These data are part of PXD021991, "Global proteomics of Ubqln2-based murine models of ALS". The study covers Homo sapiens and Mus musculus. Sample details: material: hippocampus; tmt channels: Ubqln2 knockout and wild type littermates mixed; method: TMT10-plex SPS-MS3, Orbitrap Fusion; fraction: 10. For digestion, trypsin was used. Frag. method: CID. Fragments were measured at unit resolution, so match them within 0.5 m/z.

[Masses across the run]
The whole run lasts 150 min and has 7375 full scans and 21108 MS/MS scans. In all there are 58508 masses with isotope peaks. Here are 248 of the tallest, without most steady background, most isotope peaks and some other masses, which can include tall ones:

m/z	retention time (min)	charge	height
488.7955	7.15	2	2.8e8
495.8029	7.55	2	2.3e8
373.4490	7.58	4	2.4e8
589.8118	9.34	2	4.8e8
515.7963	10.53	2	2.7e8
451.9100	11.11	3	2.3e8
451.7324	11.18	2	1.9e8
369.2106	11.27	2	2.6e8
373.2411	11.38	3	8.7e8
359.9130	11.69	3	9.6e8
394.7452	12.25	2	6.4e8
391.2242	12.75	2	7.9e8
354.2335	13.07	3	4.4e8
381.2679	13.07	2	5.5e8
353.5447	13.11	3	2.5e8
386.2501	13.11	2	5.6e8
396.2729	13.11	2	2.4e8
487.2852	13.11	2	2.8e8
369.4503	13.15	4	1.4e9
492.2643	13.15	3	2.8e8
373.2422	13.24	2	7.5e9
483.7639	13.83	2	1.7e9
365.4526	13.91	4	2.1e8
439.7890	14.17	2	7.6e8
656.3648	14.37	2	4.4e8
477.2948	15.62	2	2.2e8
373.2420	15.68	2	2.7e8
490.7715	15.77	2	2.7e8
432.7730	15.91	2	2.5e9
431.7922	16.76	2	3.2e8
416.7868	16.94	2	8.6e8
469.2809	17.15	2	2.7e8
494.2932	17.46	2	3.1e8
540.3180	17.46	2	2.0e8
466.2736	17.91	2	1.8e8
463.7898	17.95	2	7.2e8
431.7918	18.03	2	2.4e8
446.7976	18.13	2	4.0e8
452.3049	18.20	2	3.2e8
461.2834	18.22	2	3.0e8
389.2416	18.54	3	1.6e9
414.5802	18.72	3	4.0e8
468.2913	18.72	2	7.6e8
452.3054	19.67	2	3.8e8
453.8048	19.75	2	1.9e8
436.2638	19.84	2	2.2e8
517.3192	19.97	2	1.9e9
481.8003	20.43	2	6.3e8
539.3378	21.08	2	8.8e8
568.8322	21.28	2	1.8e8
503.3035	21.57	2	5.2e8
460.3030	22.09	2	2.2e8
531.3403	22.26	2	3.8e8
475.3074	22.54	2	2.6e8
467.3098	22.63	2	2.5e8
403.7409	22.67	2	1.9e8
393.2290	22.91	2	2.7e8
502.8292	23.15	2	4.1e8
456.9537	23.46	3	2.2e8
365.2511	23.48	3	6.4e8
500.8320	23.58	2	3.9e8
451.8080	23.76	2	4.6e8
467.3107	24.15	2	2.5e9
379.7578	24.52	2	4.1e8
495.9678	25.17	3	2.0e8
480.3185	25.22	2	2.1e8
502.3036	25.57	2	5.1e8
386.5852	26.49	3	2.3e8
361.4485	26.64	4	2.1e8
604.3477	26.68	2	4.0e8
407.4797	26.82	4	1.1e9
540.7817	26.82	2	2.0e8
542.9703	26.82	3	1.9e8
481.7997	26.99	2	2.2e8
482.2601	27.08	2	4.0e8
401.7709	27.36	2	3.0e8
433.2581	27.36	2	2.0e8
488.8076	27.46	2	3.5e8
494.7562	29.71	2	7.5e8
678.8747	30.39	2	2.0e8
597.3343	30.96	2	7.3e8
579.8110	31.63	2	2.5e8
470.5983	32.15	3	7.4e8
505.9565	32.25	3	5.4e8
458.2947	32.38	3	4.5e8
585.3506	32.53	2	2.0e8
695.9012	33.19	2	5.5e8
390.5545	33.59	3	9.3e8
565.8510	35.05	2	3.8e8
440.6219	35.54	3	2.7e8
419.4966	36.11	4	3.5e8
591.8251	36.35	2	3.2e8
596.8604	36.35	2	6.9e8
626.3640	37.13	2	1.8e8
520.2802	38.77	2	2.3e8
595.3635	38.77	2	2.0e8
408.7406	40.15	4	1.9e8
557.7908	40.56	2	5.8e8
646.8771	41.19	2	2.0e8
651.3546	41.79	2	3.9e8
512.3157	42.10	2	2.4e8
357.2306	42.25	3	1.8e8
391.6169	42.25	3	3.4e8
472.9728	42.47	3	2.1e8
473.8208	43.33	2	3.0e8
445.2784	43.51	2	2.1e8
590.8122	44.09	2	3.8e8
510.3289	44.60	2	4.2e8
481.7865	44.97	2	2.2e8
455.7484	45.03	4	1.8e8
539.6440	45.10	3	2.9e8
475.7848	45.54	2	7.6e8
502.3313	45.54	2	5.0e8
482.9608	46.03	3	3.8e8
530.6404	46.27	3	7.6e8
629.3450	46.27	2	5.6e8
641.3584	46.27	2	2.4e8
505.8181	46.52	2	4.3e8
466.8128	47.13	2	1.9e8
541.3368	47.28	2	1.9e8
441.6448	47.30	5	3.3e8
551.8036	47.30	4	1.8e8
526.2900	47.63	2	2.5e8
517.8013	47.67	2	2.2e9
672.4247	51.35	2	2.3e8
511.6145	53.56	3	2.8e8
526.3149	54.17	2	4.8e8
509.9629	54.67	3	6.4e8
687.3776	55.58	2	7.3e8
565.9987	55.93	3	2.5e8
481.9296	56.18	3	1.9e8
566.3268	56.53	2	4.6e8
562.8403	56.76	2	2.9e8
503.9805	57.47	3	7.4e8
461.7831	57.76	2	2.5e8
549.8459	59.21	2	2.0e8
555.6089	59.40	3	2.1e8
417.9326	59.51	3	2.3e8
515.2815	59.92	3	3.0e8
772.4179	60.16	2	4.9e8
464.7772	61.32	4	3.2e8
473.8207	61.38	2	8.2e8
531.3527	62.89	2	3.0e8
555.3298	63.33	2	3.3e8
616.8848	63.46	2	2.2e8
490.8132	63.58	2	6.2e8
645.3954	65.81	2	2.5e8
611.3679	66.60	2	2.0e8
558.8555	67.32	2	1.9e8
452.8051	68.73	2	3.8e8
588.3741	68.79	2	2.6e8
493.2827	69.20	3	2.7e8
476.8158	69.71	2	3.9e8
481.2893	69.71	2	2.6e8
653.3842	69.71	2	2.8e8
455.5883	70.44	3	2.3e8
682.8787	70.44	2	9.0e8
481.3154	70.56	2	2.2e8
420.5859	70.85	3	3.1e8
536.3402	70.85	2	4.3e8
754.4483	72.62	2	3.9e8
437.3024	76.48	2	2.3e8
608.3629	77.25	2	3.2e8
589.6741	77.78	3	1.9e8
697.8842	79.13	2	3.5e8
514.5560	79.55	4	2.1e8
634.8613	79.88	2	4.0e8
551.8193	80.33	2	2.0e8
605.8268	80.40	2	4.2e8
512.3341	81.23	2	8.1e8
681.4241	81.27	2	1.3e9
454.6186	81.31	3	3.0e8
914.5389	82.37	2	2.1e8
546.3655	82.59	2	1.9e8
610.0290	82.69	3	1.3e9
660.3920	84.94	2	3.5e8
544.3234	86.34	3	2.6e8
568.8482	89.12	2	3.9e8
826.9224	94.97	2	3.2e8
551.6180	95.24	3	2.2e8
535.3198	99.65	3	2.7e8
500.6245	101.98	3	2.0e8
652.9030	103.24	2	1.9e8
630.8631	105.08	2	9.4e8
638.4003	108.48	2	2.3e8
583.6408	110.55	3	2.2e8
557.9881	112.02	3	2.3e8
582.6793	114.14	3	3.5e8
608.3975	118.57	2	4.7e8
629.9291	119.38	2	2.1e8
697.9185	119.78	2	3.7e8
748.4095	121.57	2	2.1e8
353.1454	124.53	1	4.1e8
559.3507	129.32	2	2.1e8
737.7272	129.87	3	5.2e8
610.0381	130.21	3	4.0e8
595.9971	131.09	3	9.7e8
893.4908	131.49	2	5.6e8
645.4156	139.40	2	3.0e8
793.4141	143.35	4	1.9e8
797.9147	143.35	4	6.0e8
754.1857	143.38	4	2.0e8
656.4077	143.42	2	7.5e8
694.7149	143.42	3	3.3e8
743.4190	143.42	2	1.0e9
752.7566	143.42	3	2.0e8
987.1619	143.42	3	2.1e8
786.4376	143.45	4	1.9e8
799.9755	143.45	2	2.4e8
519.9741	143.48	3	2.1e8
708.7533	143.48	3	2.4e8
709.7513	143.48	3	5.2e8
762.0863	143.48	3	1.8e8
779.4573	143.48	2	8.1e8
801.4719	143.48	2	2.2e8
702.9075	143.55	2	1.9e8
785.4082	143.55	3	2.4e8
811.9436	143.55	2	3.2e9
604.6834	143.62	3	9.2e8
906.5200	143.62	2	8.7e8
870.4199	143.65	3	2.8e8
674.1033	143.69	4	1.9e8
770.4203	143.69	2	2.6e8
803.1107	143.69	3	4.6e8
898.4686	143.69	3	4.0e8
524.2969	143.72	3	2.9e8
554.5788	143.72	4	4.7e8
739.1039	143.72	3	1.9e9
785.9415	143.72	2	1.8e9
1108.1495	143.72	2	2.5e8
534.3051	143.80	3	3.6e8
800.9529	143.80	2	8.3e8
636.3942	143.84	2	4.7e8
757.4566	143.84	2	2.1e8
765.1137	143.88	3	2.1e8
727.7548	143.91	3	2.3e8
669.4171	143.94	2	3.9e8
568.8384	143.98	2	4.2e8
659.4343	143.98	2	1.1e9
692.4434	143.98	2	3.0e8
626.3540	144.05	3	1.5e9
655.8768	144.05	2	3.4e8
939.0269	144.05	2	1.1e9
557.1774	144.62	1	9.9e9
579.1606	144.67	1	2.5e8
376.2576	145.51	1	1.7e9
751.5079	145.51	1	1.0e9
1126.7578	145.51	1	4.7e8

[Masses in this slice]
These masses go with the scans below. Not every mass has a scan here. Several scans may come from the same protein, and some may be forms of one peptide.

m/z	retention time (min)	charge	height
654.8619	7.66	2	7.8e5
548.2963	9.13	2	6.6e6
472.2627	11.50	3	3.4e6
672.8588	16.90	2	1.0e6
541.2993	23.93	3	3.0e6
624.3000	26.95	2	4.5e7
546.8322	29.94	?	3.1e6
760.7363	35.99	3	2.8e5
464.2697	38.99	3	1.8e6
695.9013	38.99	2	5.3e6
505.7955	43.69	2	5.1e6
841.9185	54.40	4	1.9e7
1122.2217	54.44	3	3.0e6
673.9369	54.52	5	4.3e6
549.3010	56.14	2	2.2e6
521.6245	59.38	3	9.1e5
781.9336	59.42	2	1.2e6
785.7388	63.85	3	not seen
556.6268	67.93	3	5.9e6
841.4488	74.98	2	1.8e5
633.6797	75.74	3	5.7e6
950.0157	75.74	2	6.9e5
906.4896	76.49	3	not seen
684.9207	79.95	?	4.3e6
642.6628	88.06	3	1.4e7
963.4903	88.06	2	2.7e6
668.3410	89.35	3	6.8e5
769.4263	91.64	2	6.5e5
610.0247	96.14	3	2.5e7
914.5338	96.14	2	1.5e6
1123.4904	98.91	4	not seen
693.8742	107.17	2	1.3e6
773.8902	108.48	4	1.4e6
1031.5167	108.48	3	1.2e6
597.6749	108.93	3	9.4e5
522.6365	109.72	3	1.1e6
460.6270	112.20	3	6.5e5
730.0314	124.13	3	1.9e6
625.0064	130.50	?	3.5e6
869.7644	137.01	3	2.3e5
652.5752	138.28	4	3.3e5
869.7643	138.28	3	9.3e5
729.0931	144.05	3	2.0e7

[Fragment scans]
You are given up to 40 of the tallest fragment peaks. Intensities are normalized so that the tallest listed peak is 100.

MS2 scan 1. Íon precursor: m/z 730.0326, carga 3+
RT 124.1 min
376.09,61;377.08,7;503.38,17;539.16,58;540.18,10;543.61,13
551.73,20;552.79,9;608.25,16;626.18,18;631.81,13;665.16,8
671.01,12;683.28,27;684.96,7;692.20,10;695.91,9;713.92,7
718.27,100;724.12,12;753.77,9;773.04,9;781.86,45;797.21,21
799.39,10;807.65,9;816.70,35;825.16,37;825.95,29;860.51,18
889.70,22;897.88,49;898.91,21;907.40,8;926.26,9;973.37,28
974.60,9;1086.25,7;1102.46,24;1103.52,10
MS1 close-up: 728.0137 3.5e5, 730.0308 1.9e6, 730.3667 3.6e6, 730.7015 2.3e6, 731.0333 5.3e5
Annotated peaks: 376.09 (y_1), 377.08 (y_1+i), 539.16 (y_2), 540.18 (y_2+i), 543.61 (y_7²⁺), 551.73 (b_7²⁺), 608.25 (y_8²⁺ or y_3-H2O), 626.18 (y_3), 631.81 (b_8²⁺), 683.28 (y_4), 724.12 (precursor-H2O³⁺), 753.77 (b_10²⁺), 781.86 (b_11²⁺), 797.21 (y_5), 825.16 (b_12²⁺), 897.88 (b_13-H2O²⁺), 907.40 (b_13²⁺), 926.26 (y_6), 973.37 (b_6), 1086.25 (y_7), 1102.46 (b_7), 1103.52 (b_7+i)
Proposed peptide: (tmt)-WSPPYLEC(cam)ENGSYK(tmt)
Assignment confidence: firm
Alternatives: nothing close

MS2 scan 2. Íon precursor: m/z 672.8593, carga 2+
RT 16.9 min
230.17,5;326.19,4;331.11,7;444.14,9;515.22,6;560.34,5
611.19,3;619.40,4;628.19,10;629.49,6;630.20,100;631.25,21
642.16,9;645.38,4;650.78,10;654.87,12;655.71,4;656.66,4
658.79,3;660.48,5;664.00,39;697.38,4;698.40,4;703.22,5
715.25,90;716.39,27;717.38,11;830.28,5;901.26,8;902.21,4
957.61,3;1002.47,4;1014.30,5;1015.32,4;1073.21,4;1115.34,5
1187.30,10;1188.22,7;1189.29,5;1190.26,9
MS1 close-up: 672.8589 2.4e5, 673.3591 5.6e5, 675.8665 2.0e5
Annotated peaks: 331.11 (b_1), 444.14 (b_2), 515.22 (b_3), 611.19 (y_7-NH3), 628.19 (y_7), 630.20 (b_4), 631.25 (b_4+i), 664.00 (precursor-H2O²⁺), 715.25 (y_8), 716.39 (y_8+i), 830.28 (y_9), 901.26 (y_10), 902.21 (y_10+i), 1014.30 (y_11)
Proposed peptide: (tmt)-TIADSPGGGGQR
Assignment confidence: fair
Alternatives: nothing close

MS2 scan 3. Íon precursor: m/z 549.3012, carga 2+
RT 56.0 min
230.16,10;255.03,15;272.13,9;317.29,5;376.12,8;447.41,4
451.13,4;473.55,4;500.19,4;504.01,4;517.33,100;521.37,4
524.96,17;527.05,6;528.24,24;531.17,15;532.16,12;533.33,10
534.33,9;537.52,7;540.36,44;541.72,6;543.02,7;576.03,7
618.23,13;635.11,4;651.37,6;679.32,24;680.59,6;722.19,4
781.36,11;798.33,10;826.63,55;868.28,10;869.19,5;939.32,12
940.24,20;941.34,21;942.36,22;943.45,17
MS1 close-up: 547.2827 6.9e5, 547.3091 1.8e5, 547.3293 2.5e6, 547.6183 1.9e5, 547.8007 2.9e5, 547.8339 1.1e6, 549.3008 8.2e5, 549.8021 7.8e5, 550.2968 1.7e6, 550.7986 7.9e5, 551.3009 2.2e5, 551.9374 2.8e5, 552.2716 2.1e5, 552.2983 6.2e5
Annotated peaks: 255.03 (y_2-NH3), 272.13 (y_2), 317.29 (b_1), 376.12 (a_2), 540.36 (precursor-H2O²⁺), 651.37 (a_4), 679.32 (b_4), 781.36 (y_6)
Proposed peptide: (tmt)-SSQFFPR
Assignment confidence: good
Alternatives: nothing close

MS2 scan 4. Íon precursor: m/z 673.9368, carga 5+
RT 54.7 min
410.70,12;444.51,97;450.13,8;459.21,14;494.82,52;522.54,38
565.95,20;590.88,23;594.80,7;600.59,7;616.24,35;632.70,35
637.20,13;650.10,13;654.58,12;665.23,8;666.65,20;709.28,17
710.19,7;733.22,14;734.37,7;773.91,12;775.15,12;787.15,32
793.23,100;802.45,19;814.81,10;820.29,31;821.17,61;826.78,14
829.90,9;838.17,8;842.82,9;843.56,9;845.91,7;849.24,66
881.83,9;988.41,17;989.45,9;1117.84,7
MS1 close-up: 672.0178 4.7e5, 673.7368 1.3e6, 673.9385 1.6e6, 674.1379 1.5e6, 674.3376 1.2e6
Annotated peaks: 410.70 (b_6²⁺), 444.51 (y_6²⁺), 459.21 (b_7²⁺), 494.82 (b_8²⁺), 522.54 (y_7²⁺), 565.95 (y_8²⁺), 616.24 (y_9²⁺), 709.28 (y_11²⁺), 733.22 (b_5 or y_4), 773.91 (y_12²⁺), 793.23 (y_22³⁺ or b_15-H2O²⁺), 820.29 (b_6), 838.17 (b_16²⁺), 845.91 (y_14²⁺), 849.24 (y_24³⁺), 881.83 (y_15²⁺ or b_17²⁺), 988.41 (b_8), 989.45 (b_8+i), 1117.84 (b_22²⁺)
Proposed peptide: (tmt)-LSSSESPAPDTGSSAASGEADTSRPGTQQK(tmt) with an M+1 precursor
Assignment confidence: good
Alternatives: nothing close

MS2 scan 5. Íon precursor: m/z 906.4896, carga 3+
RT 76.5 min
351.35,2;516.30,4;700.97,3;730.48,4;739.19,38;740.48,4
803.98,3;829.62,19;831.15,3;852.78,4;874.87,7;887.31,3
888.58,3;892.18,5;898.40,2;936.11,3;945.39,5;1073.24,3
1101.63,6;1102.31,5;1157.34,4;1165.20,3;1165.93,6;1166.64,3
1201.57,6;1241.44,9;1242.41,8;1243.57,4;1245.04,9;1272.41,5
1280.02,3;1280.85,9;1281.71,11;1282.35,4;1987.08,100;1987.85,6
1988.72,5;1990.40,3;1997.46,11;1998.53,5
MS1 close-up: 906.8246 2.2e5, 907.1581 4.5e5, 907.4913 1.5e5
Annotated peaks: 516.30 (b_3), 739.19 (y_14²⁺), 852.78 (y_16²⁺), 898.40 (a_8), 936.11 (y_18-H2O²⁺), 945.39 (y_18²⁺), 1073.24 (y_21²⁺), 1165.20 (b_22²⁺), 1165.93 (y_23²⁺), 1201.57 (y_24²⁺), 1241.44 (b_11), 1242.41 (b_11+i), 1272.41 (b_24²⁺)
Proposed peptide: (tmt)-SAQGGAQPSVEAPAPPRPTATQLTR
Assignment confidence: good
Alternatives: nothing close

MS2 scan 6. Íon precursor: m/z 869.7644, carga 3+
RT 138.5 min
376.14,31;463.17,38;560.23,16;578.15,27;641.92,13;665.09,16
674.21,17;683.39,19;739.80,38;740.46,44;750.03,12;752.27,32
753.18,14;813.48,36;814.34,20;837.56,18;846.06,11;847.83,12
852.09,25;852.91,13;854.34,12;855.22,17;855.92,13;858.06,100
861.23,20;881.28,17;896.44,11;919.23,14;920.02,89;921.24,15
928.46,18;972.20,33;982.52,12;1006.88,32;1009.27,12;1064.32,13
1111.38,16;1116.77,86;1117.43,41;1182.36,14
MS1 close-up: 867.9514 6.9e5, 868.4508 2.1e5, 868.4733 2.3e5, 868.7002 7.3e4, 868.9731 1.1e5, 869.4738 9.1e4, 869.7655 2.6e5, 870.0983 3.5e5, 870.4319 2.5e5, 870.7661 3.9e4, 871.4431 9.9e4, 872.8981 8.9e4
Annotated peaks: 376.14 (y_1), 463.17 (y_2), 560.23 (y_3-H2O), 578.15 (y_3), 641.92 (b_10²⁺), 665.09 (y_4), 683.39 (b_11-H2O²⁺), 739.80 (b_12-H2O²⁺), 752.27 (y_5), 753.18 (y_5+i), 813.48 (b_13²⁺), 881.28 (y_6), 928.46 (b_15²⁺), 972.20 (b_16²⁺), 1009.27 (b_7), 1111.38 (y_8), 1116.77 (b_19²⁺)
Proposed peptide: (tmt)-GLDYAEMTATTLETESSN(deam)SK(tmt)
Assignment confidence: good
Alternatives: nothing close

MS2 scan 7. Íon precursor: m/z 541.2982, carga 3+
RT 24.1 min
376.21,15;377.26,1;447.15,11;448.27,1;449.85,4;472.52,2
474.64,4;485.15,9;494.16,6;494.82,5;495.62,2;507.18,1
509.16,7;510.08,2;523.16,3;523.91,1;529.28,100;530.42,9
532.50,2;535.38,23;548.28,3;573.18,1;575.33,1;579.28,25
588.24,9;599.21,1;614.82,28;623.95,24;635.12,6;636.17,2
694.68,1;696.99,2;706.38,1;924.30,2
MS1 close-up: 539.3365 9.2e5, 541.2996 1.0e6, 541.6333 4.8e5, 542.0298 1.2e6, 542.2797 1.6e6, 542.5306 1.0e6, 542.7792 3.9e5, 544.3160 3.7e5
Annotated peaks: 376.21 (y_1), 377.26 (y_1+i), 447.15 (y_2), 448.27 (y_2+i), 449.85 (b_7-H2O²⁺), 485.15 (b_8-H2O²⁺), 494.16 (b_8²⁺), 535.38 (precursor-H2O³⁺), 548.28 (y_3), 579.28 (b_10-H2O²⁺), 588.24 (b_10²⁺), 614.82 (b_11-H2O²⁺), 623.95 (b_11²⁺), 635.12 (y_4), 636.17 (y_4+i)
Proposed peptide: (tmt)-DNPGTTTASTAK(tmt)
Assignment confidence: good
Alternatives: nothing close

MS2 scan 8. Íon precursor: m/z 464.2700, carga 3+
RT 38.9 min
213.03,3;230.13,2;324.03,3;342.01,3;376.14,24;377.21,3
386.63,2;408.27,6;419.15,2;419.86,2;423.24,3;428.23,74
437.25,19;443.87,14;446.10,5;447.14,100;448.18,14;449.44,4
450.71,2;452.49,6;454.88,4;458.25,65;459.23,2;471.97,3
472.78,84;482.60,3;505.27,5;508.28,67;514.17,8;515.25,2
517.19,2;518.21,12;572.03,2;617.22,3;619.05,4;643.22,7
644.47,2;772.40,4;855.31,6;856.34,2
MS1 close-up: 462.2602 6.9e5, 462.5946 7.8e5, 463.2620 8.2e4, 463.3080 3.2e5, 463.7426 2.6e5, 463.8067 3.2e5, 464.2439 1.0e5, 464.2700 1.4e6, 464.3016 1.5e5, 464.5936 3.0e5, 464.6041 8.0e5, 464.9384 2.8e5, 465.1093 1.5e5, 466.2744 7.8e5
Annotated peaks: 376.14 (y_1), 377.21 (y_1+i), 386.63 (b_5²⁺), 428.23 (b_6-H2O²⁺), 437.25 (b_6²⁺), 447.14 (y_2), 448.18 (y_2+i), 458.25 (precursor-H2O³⁺), 472.78 (b_7²⁺), 508.28 (b_8²⁺), 514.17 (b_3), 518.21 (y_3), 643.22 (b_4), 772.40 (b_5), 855.31 (b_6-H2O)
Proposed peptide: (tmt)-NGIEETAAK(tmt)
Assignment confidence: firm
Alternatives: nothing close

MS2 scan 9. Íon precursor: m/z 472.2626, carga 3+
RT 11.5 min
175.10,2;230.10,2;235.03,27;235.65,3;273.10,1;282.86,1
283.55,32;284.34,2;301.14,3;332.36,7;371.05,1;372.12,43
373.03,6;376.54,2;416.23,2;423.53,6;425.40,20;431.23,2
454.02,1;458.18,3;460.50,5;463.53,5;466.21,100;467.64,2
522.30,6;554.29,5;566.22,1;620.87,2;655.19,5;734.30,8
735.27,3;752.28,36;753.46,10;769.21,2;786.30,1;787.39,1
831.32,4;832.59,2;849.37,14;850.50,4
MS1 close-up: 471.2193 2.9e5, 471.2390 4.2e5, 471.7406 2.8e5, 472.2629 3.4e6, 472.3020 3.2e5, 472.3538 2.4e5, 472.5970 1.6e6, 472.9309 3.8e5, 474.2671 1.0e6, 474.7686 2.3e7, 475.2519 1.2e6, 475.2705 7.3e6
Annotated peaks: 175.10 (y_1), 235.03 (b_3²⁺), 283.55 (b_4²⁺ or y_7³⁺), 301.14 (b_1), 332.36 (b_5²⁺), 372.12 (b_2 or y_10³⁺), 376.54 (y_6²⁺), 425.40 (y_7²⁺), 466.21 (precursor-H2O³⁺), 522.30 (y_9²⁺), 554.29 (y_4), 655.19 (y_5), 734.30 (y_6-H2O), 752.28 (y_6), 753.46 (y_6+i), 831.32 (y_7-H2O), 849.37 (y_7), 850.50 (y_7+i)
Proposed peptide: (tmt)-AAPPPPTQNHR
Assignment confidence: firm
Alternatives: nothing close

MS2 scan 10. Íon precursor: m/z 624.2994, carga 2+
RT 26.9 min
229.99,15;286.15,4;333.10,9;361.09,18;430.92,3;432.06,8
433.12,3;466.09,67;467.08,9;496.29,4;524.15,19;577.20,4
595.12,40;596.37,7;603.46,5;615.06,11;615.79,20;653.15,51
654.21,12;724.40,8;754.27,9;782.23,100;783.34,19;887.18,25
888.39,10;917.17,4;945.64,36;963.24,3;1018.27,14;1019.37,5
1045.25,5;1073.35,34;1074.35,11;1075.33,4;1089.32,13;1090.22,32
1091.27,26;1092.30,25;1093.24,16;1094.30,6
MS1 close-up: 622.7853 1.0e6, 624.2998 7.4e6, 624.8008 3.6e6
Annotated peaks: 286.15 (y_2-NH3), 333.10 (a_1), 361.09 (b_1), 466.09 (y_3), 467.08 (y_3+i), 496.29 (a_2), 524.15 (b_2), 577.20 (y_4-H2O), 595.12 (y_4), 615.06 (precursor-H2O²⁺), 653.15 (b_3), 654.21 (b_3+i), 724.40 (y_5), 754.27 (a_4), 782.23 (b_4), 783.34 (b_4+i), 887.18 (y_6), 1073.35 (b_6), 1074.35 (b_6+i)
Proposed peptide: (tmt)-MYEEYQR
Assignment confidence: firm
Alternatives: nothing close

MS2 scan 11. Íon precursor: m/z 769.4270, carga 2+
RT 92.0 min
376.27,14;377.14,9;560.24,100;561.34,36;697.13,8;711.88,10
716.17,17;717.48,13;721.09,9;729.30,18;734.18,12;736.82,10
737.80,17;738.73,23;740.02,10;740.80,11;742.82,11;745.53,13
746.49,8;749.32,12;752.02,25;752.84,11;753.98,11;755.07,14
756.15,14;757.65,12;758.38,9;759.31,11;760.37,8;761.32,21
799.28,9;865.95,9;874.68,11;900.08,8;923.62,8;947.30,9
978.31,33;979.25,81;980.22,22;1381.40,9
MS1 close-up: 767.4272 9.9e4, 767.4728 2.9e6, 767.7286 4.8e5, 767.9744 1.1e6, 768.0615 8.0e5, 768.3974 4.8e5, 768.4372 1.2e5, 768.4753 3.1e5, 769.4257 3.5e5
Annotated peaks: 376.27 (y_1), 560.24 (y_3), 561.34 (y_3+i), 716.17 (b_4), 978.31 (b_6)
Proposed peptide: (tmt)-QVC(cam)VFDPSK(tmt)
Assignment confidence: tentative
Alternatives: nothing close

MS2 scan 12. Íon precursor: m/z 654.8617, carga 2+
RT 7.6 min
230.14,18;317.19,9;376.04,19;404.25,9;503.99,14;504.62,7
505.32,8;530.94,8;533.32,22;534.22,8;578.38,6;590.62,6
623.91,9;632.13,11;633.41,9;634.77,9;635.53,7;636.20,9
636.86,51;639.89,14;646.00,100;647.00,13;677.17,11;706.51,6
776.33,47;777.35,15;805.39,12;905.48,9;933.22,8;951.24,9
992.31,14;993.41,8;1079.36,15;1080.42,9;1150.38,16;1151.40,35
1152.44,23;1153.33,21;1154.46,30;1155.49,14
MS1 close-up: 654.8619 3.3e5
Annotated peaks: 317.19 (b_1), 376.04 (y_1 or a_2), 404.25 (b_2), 503.99 (y_2), 505.32 (a_3), 533.32 (b_3), 534.22 (b_3+i), 632.13 (y_3), 646.00 (precursor-H2O²⁺), 677.17 (b_5), 776.33 (y_5), 777.35 (y_5+i), 805.39 (b_6), 905.48 (y_6), 933.22 (b_7), 992.31 (y_7), 993.41 (y_7+i)
Proposed peptide: (tmt)-SSEGSQQK(tmt)
Assignment confidence: firm
Alternatives: nothing close

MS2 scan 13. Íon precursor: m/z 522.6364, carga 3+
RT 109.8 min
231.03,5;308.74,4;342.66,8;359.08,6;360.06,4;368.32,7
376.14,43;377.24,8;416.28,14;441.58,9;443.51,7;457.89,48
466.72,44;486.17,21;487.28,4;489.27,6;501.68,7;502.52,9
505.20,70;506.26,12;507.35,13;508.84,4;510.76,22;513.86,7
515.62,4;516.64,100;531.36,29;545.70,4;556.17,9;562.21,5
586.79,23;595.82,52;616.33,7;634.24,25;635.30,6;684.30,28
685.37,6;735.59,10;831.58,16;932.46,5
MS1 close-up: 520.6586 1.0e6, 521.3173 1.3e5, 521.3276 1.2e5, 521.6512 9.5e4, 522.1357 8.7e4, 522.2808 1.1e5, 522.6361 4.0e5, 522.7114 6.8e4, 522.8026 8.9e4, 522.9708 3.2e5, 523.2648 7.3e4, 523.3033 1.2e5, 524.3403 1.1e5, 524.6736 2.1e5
Annotated peaks: 342.66 (b_4²⁺), 368.32 (y_4²⁺), 376.14 (y_1), 377.24 (y_1+i), 416.28 (b_5²⁺), 441.58 (y_5²⁺), 457.89 (b_6-H2O²⁺), 466.72 (b_6²⁺), 505.20 (y_2), 506.26 (y_2+i), 516.64 (precursor-H2O³⁺), 531.36 (b_7²⁺), 556.17 (b_3), 562.21 (y_7²⁺), 586.79 (b_8-H2O²⁺), 595.82 (b_8²⁺), 616.33 (y_3-H2O), 634.24 (y_3), 635.30 (y_3+i), 684.30 (b_4), 685.37 (b_4+i), 831.58 (b_5), 932.46 (b_6)
Proposed peptide: (tmt)-NVLQFTEEK(tmt)
Assignment confidence: firm
Alternatives: nothing close

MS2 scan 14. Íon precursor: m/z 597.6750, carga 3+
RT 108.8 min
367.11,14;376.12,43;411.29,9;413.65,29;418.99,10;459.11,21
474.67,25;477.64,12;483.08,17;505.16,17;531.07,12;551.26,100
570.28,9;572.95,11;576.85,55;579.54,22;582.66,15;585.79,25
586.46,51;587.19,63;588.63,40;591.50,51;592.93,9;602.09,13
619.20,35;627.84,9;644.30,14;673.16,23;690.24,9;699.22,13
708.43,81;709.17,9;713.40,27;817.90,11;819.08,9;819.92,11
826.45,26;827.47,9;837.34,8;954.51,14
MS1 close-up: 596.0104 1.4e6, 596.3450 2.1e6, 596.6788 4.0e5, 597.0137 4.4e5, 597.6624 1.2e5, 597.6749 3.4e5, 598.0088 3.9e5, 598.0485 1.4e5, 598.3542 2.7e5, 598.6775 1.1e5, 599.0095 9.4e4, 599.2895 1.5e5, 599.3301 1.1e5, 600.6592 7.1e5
Annotated peaks: 376.12 (y_1), 413.65 (b_5²⁺), 418.99 (y_5²⁺), 477.64 (b_6²⁺), 483.08 (y_6²⁺), 505.16 (y_2), 551.26 (b_7²⁺), 587.19 (b_8²⁺), 591.50 (precursor-H2O³⁺), 619.20 (y_3), 690.24 (y_4), 708.43 (b_10²⁺), 713.40 (b_4), 826.45 (b_5), 827.47 (b_5+i), 837.34 (y_5), 954.51 (b_6)
Proposed peptide: (tmt)-EIQLLQM(ox)ANEK(tmt)
Assignment confidence: firm
Alternatives: nothing close

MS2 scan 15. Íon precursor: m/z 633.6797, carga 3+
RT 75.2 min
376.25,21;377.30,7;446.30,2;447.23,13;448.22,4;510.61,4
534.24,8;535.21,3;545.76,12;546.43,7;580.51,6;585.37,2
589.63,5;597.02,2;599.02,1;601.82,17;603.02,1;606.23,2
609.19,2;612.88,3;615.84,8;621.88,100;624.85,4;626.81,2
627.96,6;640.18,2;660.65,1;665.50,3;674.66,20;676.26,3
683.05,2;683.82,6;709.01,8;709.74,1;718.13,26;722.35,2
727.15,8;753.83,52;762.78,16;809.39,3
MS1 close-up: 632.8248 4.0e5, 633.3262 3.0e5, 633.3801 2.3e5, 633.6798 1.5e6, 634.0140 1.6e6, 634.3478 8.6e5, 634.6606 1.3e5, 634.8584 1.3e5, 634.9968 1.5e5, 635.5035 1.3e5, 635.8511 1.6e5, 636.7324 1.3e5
Annotated peaks: 376.25 (y_1), 447.23 (y_2), 448.22 (y_2+i), 534.24 (y_3), 545.76 (b_8²⁺), 676.26 (b_4), 762.78 (b_13²⁺), 809.39 (y_6)
Proposed peptide: (tmt)-FEGLSQQASTSSAK(tmt)
Assignment confidence: firm
Alternatives: nothing close

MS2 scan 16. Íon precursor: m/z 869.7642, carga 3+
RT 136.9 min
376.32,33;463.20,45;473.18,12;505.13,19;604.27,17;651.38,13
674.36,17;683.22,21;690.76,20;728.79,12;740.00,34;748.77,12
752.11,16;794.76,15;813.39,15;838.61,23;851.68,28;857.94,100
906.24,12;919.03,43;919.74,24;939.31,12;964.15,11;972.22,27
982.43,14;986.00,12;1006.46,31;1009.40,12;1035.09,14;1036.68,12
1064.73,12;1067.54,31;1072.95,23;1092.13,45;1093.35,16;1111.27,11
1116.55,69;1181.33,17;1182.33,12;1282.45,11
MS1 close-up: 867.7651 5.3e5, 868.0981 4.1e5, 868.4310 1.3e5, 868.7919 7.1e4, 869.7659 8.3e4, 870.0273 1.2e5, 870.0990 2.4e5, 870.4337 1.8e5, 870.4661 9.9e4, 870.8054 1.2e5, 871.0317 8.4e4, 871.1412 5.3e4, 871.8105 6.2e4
The same precursor as scan 6, but 2 min earlier. Shared peaks include that scan's b_7, b_13²⁺, b_16²⁺, b_19²⁺, y_1, y_2, y_5 and y_8.
Annotated peaks: 376.32 (y_1), 463.20 (y_2), 683.22 (b_11-H2O²⁺), 740.00 (b_12-H2O²⁺), 748.77 (b_12²⁺), 752.11 (y_5), 813.39 (b_13²⁺), 972.22 (b_16²⁺), 982.43 (y_7), 1006.46 (b_17-H2O²⁺), 1009.40 (b_7), 1072.95 (b_18²⁺), 1111.27 (y_8), 1116.55 (b_19²⁺), 1181.33 (b_9), 1182.33 (b_9+i), 1282.45 (b_10)
Proposed peptide: (tmt)-GLDYAEMTATTLETESSN(deam)SK(tmt)
Assignment confidence: good
Alternatives: nothing close

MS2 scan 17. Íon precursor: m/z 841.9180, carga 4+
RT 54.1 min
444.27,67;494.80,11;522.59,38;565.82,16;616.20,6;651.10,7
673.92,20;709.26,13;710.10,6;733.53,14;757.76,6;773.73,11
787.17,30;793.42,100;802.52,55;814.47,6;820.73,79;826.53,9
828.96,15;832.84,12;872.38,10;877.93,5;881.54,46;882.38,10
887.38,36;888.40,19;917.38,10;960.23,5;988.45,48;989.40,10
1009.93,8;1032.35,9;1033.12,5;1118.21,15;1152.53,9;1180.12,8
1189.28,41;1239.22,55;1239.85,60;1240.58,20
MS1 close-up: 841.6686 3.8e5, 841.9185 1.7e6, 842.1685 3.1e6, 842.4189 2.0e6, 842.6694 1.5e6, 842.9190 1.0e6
Annotated peaks: 444.27 (y_6²⁺), 494.80 (b_8²⁺), 522.59 (y_7²⁺), 565.82 (y_8²⁺), 673.92 (y_10²⁺), 733.53 (y_4 or b_5), 793.42 (y_22³⁺ or b_15-H2O²⁺), 820.73 (b_6), 828.96 (b_16-H2O²⁺), 881.54 (y_15²⁺ or b_17²⁺), 887.38 (y_6), 888.40 (y_6+i), 917.38 (y_16²⁺ or b_7), 988.45 (b_8), 989.40 (b_8+i), 1009.93 (b_20²⁺), 1032.35 (y_19²⁺), 1118.21 (b_22²⁺), 1152.53 (b_23-H2O²⁺), 1180.12 (y_22-H2O²⁺), 1189.28 (y_22²⁺), 1239.85 (b_24²⁺)
Proposed peptide: (tmt)-LSSSESPAPDTGSSAASGEADTSRPGTQQK(tmt)
Assignment confidence: firm
Alternatives: nothing close

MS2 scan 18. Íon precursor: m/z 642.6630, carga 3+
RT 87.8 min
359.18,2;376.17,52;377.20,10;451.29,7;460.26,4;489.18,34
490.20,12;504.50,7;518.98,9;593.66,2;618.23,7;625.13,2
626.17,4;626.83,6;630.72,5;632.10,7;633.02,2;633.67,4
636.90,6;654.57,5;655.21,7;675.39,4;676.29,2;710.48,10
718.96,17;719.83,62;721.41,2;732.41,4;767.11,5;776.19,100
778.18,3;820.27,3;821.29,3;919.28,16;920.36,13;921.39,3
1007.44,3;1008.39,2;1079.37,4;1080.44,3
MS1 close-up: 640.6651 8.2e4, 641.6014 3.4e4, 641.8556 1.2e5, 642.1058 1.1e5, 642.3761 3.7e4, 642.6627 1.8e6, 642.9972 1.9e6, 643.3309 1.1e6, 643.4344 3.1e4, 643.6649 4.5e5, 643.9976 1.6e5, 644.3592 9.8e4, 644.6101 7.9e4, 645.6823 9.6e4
Annotated peaks: 359.18 (y_1-NH3), 376.17 (y_1), 377.20 (y_1+i), 460.26 (b_6²⁺), 489.18 (y_2), 490.20 (y_2+i), 518.98 (b_2), 618.23 (y_3), 626.17 (b_9²⁺), 632.10 (b_3), 633.02 (b_3+i), 675.39 (y_4), 676.29 (y_4+i), 710.48 (b_11-H2O²⁺), 718.96 (b_11²⁺ or b_4), 732.41 (y_5), 776.19 (b_12²⁺), 820.27 (b_5), 919.28 (b_6), 1007.44 (y_7), 1008.39 (y_7+i), 1079.37 (b_7), 1080.44 (b_7+i)
Proposed peptide: (tmt)-C(cam)ELSTVC(cam)DGGELK(tmt)
Assignment confidence: firm
Alternatives: nothing close

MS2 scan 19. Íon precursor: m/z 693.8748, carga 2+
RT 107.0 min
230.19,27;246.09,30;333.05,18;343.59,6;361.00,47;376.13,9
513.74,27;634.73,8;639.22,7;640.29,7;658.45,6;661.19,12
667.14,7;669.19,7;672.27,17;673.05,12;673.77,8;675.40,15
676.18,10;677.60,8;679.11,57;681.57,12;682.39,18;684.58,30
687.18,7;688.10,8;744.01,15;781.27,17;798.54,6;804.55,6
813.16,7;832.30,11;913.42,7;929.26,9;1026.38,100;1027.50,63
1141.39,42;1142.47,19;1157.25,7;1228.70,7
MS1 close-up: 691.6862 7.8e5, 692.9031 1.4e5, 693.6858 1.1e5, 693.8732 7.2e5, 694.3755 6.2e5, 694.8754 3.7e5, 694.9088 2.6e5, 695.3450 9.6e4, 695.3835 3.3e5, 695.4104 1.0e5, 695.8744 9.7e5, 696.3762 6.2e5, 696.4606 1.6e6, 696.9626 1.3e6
Annotated peaks: 246.09 (y_2), 333.05 (a_1), 361.00 (y_3 or b_1), 513.74 (y_10²⁺), 661.19 (y_6-NH3), 684.58 (precursor-H2O²⁺), 832.30 (y_8), 913.42 (b_7), 929.26 (y_9), 1026.38 (y_10), 1027.50 (y_10+i), 1141.39 (b_9), 1142.47 (b_9+i)
Proposed peptide: (tmt)-MPPPGGFLDAR
Assignment confidence: firm
Alternatives: nothing close

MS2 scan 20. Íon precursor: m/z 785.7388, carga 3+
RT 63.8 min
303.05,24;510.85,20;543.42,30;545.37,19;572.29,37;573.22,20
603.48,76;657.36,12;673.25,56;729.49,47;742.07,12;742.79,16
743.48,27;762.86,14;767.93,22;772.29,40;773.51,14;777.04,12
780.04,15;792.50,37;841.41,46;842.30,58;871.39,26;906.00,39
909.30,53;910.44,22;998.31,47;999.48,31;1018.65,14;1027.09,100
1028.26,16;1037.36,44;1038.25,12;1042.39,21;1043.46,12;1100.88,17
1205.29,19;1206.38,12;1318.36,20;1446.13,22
Annotated peaks: 303.05 (y_2), 545.37 (y_4), 603.48 (b_8²⁺), 657.36 (y_10²⁺), 673.25 (y_5), 742.79 (y_12²⁺), 772.29 (y_6), 792.50 (b_11²⁺), 842.30 (b_12²⁺), 871.39 (b_5 or y_14²⁺), 906.00 (b_13²⁺), 909.30 (y_7), 910.44 (y_7+i), 1027.09 (b_15²⁺), 1037.36 (y_8), 1038.25 (y_8+i), 1042.39 (b_7), 1043.46 (b_7+i)
Proposed peptide: (tmt)-QQQQEGNYLQHVQLEQR
Assignment confidence: firm
Alternatives: nothing close

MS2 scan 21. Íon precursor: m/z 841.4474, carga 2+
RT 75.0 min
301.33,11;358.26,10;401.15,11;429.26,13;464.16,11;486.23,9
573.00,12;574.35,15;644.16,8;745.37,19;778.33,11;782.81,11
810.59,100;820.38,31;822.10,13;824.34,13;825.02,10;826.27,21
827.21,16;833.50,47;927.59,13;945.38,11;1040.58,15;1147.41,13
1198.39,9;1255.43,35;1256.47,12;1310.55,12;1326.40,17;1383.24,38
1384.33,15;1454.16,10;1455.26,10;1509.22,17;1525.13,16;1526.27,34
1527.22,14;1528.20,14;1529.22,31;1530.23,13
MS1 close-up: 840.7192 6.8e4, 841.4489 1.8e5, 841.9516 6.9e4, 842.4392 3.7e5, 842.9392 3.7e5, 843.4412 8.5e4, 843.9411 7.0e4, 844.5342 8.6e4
Annotated peaks: none
Proposed peptide: no confident match

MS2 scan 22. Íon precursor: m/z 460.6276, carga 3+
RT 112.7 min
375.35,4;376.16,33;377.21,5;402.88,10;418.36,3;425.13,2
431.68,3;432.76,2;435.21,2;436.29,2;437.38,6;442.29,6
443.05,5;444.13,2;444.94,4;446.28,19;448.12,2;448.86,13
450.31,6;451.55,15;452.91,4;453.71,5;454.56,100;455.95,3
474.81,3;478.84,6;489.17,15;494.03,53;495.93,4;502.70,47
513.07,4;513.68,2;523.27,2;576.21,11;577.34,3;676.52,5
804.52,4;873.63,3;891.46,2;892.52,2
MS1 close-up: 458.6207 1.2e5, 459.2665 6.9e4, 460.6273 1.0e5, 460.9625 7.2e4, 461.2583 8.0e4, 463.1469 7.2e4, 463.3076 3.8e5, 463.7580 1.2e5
Annotated peaks: 376.16 (y_1), 377.21 (y_1+i), 402.88 (b_5²⁺), 446.28 (b_6²⁺), 454.56 (precursor-H2O³⁺), 489.17 (y_2), 494.03 (b_7-H2O²⁺), 502.70 (b_7²⁺), 576.21 (y_3), 577.34 (y_3+i), 891.46 (b_6)
Proposed peptide: (tmt)-IGIYQSLK(tmt)
Assignment confidence: firm
Alternatives: nothing close

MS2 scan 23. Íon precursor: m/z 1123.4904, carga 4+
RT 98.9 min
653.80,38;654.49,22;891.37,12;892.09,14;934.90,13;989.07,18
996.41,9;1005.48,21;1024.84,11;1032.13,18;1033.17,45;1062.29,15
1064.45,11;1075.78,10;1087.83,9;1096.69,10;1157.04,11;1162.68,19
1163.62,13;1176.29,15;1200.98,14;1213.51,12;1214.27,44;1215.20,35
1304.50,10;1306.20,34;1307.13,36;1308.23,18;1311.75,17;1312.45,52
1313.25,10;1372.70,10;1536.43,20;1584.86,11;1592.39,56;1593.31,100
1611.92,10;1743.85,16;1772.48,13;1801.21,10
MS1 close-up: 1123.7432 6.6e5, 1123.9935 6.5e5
Annotated peaks: 653.80 (y_10²⁺), 891.37 (y_5), 1005.48 (y_7), 1064.45 (b_17²⁺), 1214.27 (y_30³⁺ or b_20²⁺), 1312.45 (b_22²⁺), 1536.43 (b_25²⁺), 1593.31 (b_26²⁺), 1743.85 (b_29²⁺), 1772.48 (b_30²⁺), 1801.21 (b_31²⁺)
Proposed peptide: (tmt)-SSC(cam)EGTEC(cam)QN(deam)GANC(cam)VDQGSRPVC(cam)QC(cam)LPGFGGPEC(cam)EK(tmt)
Assignment confidence: tentative
Alternatives: (tmt)-SSC(cam)EGTEC(cam)QNGAN(deam)C(cam)VDQGSRPVC(cam)QC(cam)LPGFGGPEC(cam)EK(tmt), speculative; (tmt)-SSC(cam)EGTEC(cam)QNGANC(cam)VDQ(deam)GSRPVC(cam)QC(cam)LPGFGGPEC(cam)EK(tmt), speculative; (tmt)-SSC(cam)EGTEC(cam)Q(deam)NGANC(cam)VDQGSRPVC(cam)QC(cam)LPGFGGPEC(cam)EK(tmt), speculative
The peaks do not settle the modification site.

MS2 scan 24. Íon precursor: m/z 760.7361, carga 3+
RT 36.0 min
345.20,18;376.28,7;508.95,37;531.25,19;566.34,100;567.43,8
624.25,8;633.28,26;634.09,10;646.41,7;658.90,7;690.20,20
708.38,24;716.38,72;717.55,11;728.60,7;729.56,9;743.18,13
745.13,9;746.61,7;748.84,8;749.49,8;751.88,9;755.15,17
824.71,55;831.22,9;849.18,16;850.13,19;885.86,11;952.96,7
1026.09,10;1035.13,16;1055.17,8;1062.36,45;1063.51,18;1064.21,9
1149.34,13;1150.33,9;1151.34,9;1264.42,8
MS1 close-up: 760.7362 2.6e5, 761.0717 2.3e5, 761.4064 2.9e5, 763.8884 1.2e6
Annotated peaks: 376.28 (y_1), 508.95 (b_6²⁺), 566.34 (b_7²⁺), 633.28 (y_3), 634.09 (y_3+i), 658.90 (b_9²⁺), 690.20 (y_10²⁺), 716.38 (b_10²⁺), 824.71 (b_12²⁺), 831.22 (y_5-H2O), 849.18 (y_5), 952.96 (b_14²⁺), 1035.13 (y_7), 1149.34 (y_8), 1150.33 (y_8+i), 1264.42 (y_9)
Proposed peptide: (tmt)-SVAGK(tmt)DDNADTDQEK(tmt)
Assignment confidence: firm
Alternatives: nothing close

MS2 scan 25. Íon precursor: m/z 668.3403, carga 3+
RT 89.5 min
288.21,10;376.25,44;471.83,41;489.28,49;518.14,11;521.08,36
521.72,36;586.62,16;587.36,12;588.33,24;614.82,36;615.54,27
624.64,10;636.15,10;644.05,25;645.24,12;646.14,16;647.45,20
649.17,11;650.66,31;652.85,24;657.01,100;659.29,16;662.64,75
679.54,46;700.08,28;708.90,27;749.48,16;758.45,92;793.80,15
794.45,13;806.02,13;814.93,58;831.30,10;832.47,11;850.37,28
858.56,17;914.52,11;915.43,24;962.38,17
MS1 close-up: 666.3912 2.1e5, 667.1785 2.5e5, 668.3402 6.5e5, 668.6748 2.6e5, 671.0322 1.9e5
Annotated peaks: 288.21 (y_2), 518.14 (y_4), 521.08 (b_8²⁺), 644.05 (b_10²⁺), 646.14 (y_5), 662.64 (precursor-H2O³⁺), 679.54 (b_11²⁺), 793.80 (b_13²⁺), 831.30 (y_7), 858.56 (b_14²⁺), 915.43 (b_15²⁺), 962.38 (y_8)
Proposed peptide: (tmt)-TPEDAQAVMNAQTEIR
Assignment confidence: good
Alternatives: nothing close

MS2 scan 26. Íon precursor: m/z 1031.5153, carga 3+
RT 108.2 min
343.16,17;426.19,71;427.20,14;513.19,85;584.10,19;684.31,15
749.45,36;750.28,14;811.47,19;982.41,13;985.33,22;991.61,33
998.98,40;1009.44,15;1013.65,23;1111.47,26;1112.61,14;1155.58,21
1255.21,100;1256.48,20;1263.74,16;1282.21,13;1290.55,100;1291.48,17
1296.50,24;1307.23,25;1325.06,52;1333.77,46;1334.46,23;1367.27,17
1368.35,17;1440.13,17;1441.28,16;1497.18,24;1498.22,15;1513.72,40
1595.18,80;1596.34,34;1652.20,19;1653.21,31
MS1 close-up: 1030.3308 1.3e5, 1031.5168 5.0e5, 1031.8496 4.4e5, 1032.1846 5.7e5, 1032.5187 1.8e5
Annotated peaks: 343.16 (b_1), 426.19 (y_4), 427.20 (y_4+i), 513.19 (y_5), 584.10 (y_6 or b_4), 684.31 (b_12²⁺), 749.45 (y_15²⁺), 811.47 (y_8), 982.41 (b_8), 991.61 (y_20²⁺), 1111.47 (b_9), 1112.61 (b_9+i), 1155.58 (y_11), 1255.21 (y_25²⁺ or b_23²⁺), 1256.48 (y_12), 1290.55 (b_24²⁺), 1296.50 (b_11), 1325.06 (b_25-H2O²⁺), 1333.77 (b_25²⁺)
Proposed peptide: (tmt)-LPSGPTEAEGQADLGPSTSEQNLASPGPR
Assignment confidence: good
Alternatives: nothing close

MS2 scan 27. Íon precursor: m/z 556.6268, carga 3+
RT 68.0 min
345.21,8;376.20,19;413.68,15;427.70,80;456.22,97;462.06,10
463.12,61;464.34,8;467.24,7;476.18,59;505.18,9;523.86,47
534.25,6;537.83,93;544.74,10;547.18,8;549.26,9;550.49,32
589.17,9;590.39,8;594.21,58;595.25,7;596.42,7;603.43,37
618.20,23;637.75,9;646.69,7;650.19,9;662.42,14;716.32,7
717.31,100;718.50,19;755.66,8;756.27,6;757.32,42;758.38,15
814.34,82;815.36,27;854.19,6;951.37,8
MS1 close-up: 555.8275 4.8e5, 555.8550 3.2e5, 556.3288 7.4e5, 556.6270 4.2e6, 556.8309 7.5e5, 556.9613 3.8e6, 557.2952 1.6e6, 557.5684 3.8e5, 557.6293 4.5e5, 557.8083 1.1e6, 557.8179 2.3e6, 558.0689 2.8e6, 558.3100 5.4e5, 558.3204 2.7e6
Annotated peaks: 345.21 (b_1), 376.20 (y_1), 427.70 (b_5²⁺), 456.22 (b_6²⁺), 463.12 (y_2), 467.24 (y_6-H2O²⁺), 476.18 (y_6²⁺), 505.18 (b_2), 537.83 (b_7²⁺), 550.49 (precursor-H2O³⁺), 594.21 (y_3), 595.25 (y_3+i), 603.43 (b_8²⁺), 618.20 (b_3), 637.75 (b_9-H2O²⁺), 646.69 (b_9²⁺), 662.42 (y_9²⁺), 717.31 (b_4), 718.50 (b_4+i), 757.32 (y_4), 758.38 (y_4+i), 814.34 (y_5), 815.36 (y_5+i), 951.37 (y_6)
Proposed peptide: (tmt)-DC(cam)IVHGYMSK(tmt)
Assignment confidence: firm
Alternatives: nothing close

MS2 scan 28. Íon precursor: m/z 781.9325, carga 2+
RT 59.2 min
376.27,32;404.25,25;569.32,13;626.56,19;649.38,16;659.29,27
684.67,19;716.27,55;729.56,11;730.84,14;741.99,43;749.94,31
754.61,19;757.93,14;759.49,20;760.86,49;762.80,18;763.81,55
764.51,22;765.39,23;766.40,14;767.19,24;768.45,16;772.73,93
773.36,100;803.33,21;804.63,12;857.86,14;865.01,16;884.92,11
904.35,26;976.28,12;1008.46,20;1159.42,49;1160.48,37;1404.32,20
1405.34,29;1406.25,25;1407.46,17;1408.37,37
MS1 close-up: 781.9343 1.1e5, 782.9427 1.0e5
Annotated peaks: 376.27 (y_1), 404.25 (b_2), 659.29 (y_3 or b_5), 716.27 (y_4), 772.73 (precursor-H2O²⁺), 803.33 (y_5), 904.35 (y_6 or b_8), 1159.42 (y_9), 1160.48 (y_9+i)
Proposed peptide: (tmt)-SSPSATSGPWK(tmt)
Assignment confidence: firm
Alternatives: nothing close

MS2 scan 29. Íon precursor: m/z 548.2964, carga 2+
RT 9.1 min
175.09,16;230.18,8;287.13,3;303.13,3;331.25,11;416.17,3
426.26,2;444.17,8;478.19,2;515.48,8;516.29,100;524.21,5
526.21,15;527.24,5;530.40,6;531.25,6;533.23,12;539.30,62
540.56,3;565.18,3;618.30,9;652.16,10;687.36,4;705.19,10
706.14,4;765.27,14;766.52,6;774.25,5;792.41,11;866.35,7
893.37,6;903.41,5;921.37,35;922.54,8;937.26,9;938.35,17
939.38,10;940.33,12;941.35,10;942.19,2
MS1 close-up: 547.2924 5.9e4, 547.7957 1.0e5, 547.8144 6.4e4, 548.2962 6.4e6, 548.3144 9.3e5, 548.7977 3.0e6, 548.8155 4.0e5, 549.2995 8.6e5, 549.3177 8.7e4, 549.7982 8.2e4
Annotated peaks: 175.09 (y_1), 287.13 (y_2-NH3), 303.13 (a_1), 331.25 (b_1), 416.17 (a_2), 426.26 (b_2-H2O), 444.17 (b_2), 478.19 (y_4), 531.25 (b_3), 539.30 (precursor-H2O²⁺), 565.18 (y_5), 618.30 (b_4), 652.16 (y_6), 687.36 (b_5-H2O), 705.19 (b_5), 706.14 (b_5+i), 765.27 (y_7), 774.25 (b_6-H2O), 792.41 (b_6), 893.37 (a_7), 903.41 (b_7-H2O), 921.37 (b_7), 922.54 (b_7+i)
Proposed peptide: (tmt)-TISSSSER
Assignment confidence: firm
Alternatives: nothing close

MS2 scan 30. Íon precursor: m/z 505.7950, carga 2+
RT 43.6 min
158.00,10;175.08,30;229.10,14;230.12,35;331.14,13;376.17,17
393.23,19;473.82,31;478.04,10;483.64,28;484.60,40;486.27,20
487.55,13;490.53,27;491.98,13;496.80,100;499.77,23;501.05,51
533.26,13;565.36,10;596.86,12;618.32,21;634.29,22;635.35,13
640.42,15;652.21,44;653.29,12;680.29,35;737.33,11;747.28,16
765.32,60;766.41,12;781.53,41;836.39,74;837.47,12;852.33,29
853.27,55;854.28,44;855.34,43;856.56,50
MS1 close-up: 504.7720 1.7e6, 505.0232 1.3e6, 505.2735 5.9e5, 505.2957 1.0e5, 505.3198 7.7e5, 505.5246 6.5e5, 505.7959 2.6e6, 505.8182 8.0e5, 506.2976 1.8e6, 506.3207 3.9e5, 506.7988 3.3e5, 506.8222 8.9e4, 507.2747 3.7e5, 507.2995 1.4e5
Annotated peaks: 158.00 (y_1-NH3), 175.08 (y_1), 229.10 (y_2-NH3), 331.14 (b_1), 496.80 (precursor-H2O²⁺), 533.26 (y_5), 565.36 (b_3), 634.29 (b_4-H2O), 652.21 (b_4), 653.29 (b_4+i), 680.29 (y_6), 737.33 (a_5), 747.28 (b_5-H2O), 765.32 (b_5), 766.41 (b_5+i), 836.39 (b_6), 837.47 (b_6+i)
Proposed peptide: (tmt)-TFSSIAR
Assignment confidence: firm
Alternatives: nothing close

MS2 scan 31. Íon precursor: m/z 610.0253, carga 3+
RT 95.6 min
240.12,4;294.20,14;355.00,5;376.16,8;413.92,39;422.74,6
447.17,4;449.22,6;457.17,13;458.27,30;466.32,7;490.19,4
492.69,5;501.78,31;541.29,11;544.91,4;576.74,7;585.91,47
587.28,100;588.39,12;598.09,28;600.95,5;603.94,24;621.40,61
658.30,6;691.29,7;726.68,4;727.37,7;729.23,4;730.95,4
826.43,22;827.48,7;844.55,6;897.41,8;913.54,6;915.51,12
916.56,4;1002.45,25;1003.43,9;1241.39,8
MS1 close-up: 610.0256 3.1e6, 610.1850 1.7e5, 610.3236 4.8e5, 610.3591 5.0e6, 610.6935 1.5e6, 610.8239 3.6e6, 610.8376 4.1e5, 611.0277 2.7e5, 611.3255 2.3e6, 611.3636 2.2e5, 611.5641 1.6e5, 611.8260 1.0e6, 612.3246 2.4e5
Annotated peaks: 294.20 (y_3²⁺), 376.16 (y_1), 413.92 (y_6²⁺), 457.17 (y_7²⁺), 458.27 (b_7²⁺), 490.19 (y_2), 501.78 (b_8²⁺), 541.29 (b_9-H2O²⁺), 576.74 (b_10-H2O²⁺), 585.91 (b_10²⁺), 587.28 (y_3), 588.39 (y_3+i), 603.94 (precursor-H2O³⁺), 621.40 (b_11²⁺), 658.30 (y_4), 729.23 (y_5), 826.43 (y_6), 827.48 (y_6+i), 844.55 (b_6), 897.41 (b_7-H2O), 913.54 (y_7), 915.51 (b_7), 916.56 (b_7+i), 1002.45 (b_8), 1003.43 (b_8+i)
Proposed peptide: (tmt)-SVVESIASPAAPNK(tmt)
Assignment confidence: firm
Alternatives: nothing close

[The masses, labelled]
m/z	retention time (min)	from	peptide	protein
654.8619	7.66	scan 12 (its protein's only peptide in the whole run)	(tmt)-SSEGSQQK(tmt)	Atp7a (rests on one peptide)
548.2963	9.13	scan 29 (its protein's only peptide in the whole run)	(tmt)-TISSSSER	Mtmr1 (rests on one peptide)
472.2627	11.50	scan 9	(tmt)-AAPPPPTQNHR	Fchsd2
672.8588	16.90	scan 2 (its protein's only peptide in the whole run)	(tmt)-TIADSPGGGGQR (uncertain)	Magi1, if the peptide is right (rests on one peptide)
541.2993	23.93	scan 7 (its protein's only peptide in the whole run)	(tmt)-DNPGTTTASTAK(tmt)	Fhl1 (or a close relative) (rests on one peptide)
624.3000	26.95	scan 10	(tmt)-MYEEYQR	Nbea
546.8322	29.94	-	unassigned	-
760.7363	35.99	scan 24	(tmt)-SVAGK(tmt)DDNADTDQEK(tmt)	Kif21a
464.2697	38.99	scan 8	(tmt)-NGIEETAAK(tmt)	Hsd17b11
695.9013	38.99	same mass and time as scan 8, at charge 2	(tmt)-NGIEETAAK(tmt)	Hsd17b11
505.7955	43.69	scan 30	(tmt)-TFSSIAR	Nbea (or a close relative)
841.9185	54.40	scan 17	(tmt)-LSSSESPAPDTGSSAASGEADTSRPGTQQK(tmt)	Kif21a
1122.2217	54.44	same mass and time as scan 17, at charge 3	(tmt)-LSSSESPAPDTGSSAASGEADTSRPGTQQK(tmt)	Kif21a
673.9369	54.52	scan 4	(tmt)-LSSSESPAPDTGSSAASGEADTSRPGTQQK(tmt) with an M+1 precursor	Kif21a
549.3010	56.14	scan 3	(tmt)-SSQFFPR	Fchsd2 (or a close relative)
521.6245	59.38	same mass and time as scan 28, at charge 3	(tmt)-SSPSATSGPWK(tmt)	Champ1
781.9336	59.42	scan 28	(tmt)-SSPSATSGPWK(tmt)	Champ1
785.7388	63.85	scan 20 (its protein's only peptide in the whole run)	(tmt)-QQQQEGNYLQHVQLEQR	Rbck1 (rests on one peptide)
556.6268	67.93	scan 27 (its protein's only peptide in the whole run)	(tmt)-DC(cam)IVHGYMSK(tmt)	Grk2 (rests on one peptide)
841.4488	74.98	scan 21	unassigned	-
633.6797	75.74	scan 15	(tmt)-FEGLSQQASTSSAK(tmt)	Asap1
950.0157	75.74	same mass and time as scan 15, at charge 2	(tmt)-FEGLSQQASTSSAK(tmt)	Asap1
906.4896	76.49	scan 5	(tmt)-SAQGGAQPSVEAPAPPRPTATQLTR	Slc25a22
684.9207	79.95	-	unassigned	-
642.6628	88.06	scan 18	(tmt)-C(cam)ELSTVC(cam)DGGELK(tmt)	Dgkg
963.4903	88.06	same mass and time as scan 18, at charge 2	(tmt)-C(cam)ELSTVC(cam)DGGELK(tmt)	Dgkg
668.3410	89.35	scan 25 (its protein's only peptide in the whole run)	(tmt)-TPEDAQAVMNAQTEIR	Larp7 (rests on one peptide)
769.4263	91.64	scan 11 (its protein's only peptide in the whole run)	(tmt)-QVC(cam)VFDPSK(tmt) (uncertain)	Klhl15, if the peptide is right (rests on one peptide)
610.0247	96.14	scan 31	(tmt)-SVVESIASPAAPNK(tmt)	Pak3
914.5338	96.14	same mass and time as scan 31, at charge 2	(tmt)-SVVESIASPAAPNK(tmt)	Pak3
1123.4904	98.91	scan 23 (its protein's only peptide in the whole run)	(tmt)-SSC(cam)EGTEC(cam)QN(deam)GANC(cam)VDQGSRPVC(cam)QC(cam)LPGFGGPEC(cam)EK(tmt) (uncertain)	Slit1, if the peptide is right (rests on one peptide)
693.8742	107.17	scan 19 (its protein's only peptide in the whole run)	(tmt)-MPPPGGFLDAR	Shc3 (rests on one peptide)
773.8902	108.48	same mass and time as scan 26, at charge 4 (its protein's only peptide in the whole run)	(tmt)-LPSGPTEAEGQADLGPSTSEQNLASPGPR	C2cd4c (rests on one peptide)
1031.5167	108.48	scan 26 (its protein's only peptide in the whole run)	(tmt)-LPSGPTEAEGQADLGPSTSEQNLASPGPR	C2cd4c (rests on one peptide)
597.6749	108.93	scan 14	(tmt)-EIQLLQM(ox)ANEK(tmt)	Tbc1d24
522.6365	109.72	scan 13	(tmt)-NVLQFTEEK(tmt)	Champ1
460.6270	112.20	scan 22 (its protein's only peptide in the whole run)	(tmt)-IGIYQSLK(tmt)	Slc25a14 (rests on one peptide)
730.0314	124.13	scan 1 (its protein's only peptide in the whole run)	(tmt)-WSPPYLEC(cam)ENGSYK(tmt)	Gpr158 (rests on one peptide)
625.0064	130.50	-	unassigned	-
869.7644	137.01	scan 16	(tmt)-GLDYAEMTATTLETESSN(deam)SK(tmt)	Nbea
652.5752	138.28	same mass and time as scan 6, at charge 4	(tmt)-GLDYAEMTATTLETESSN(deam)SK(tmt)	Nbea
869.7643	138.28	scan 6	(tmt)-GLDYAEMTATTLETESSN(deam)SK(tmt)	Nbea
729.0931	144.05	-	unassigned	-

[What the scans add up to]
- Scans 3 and 9: 2 peptides of F-BAR and double SH3 domains protein 2 (Fchsd2, Q3USJ8). These scans cover residues 674-680 and 716-726 of its 740 residues. 1 of the peptides could also come from a close relative.
- Scans 4, 17 and 24: 2 peptides of Kinesin-like protein KIF21A (Kif21a, Q9QXL2). These scans cover residues 571-585 and 854-883 of its 1672 residues.
- Scans 6, 10, 16 and 30: 3 peptides of Neurobeachin (Nbea, Q9EPN1). These scans cover residues 951-957, 1221-1240 and 2403-2409 of its 2936 residues. 1 of the peptides could also come from a close relative.
- Scans 13 and 28: 2 peptides of Chromosome alignment-maintaining phosphoprotein 1 (Champ1, Q8K327). These scans cover residues 315-325 and 671-679 of its 802 residues.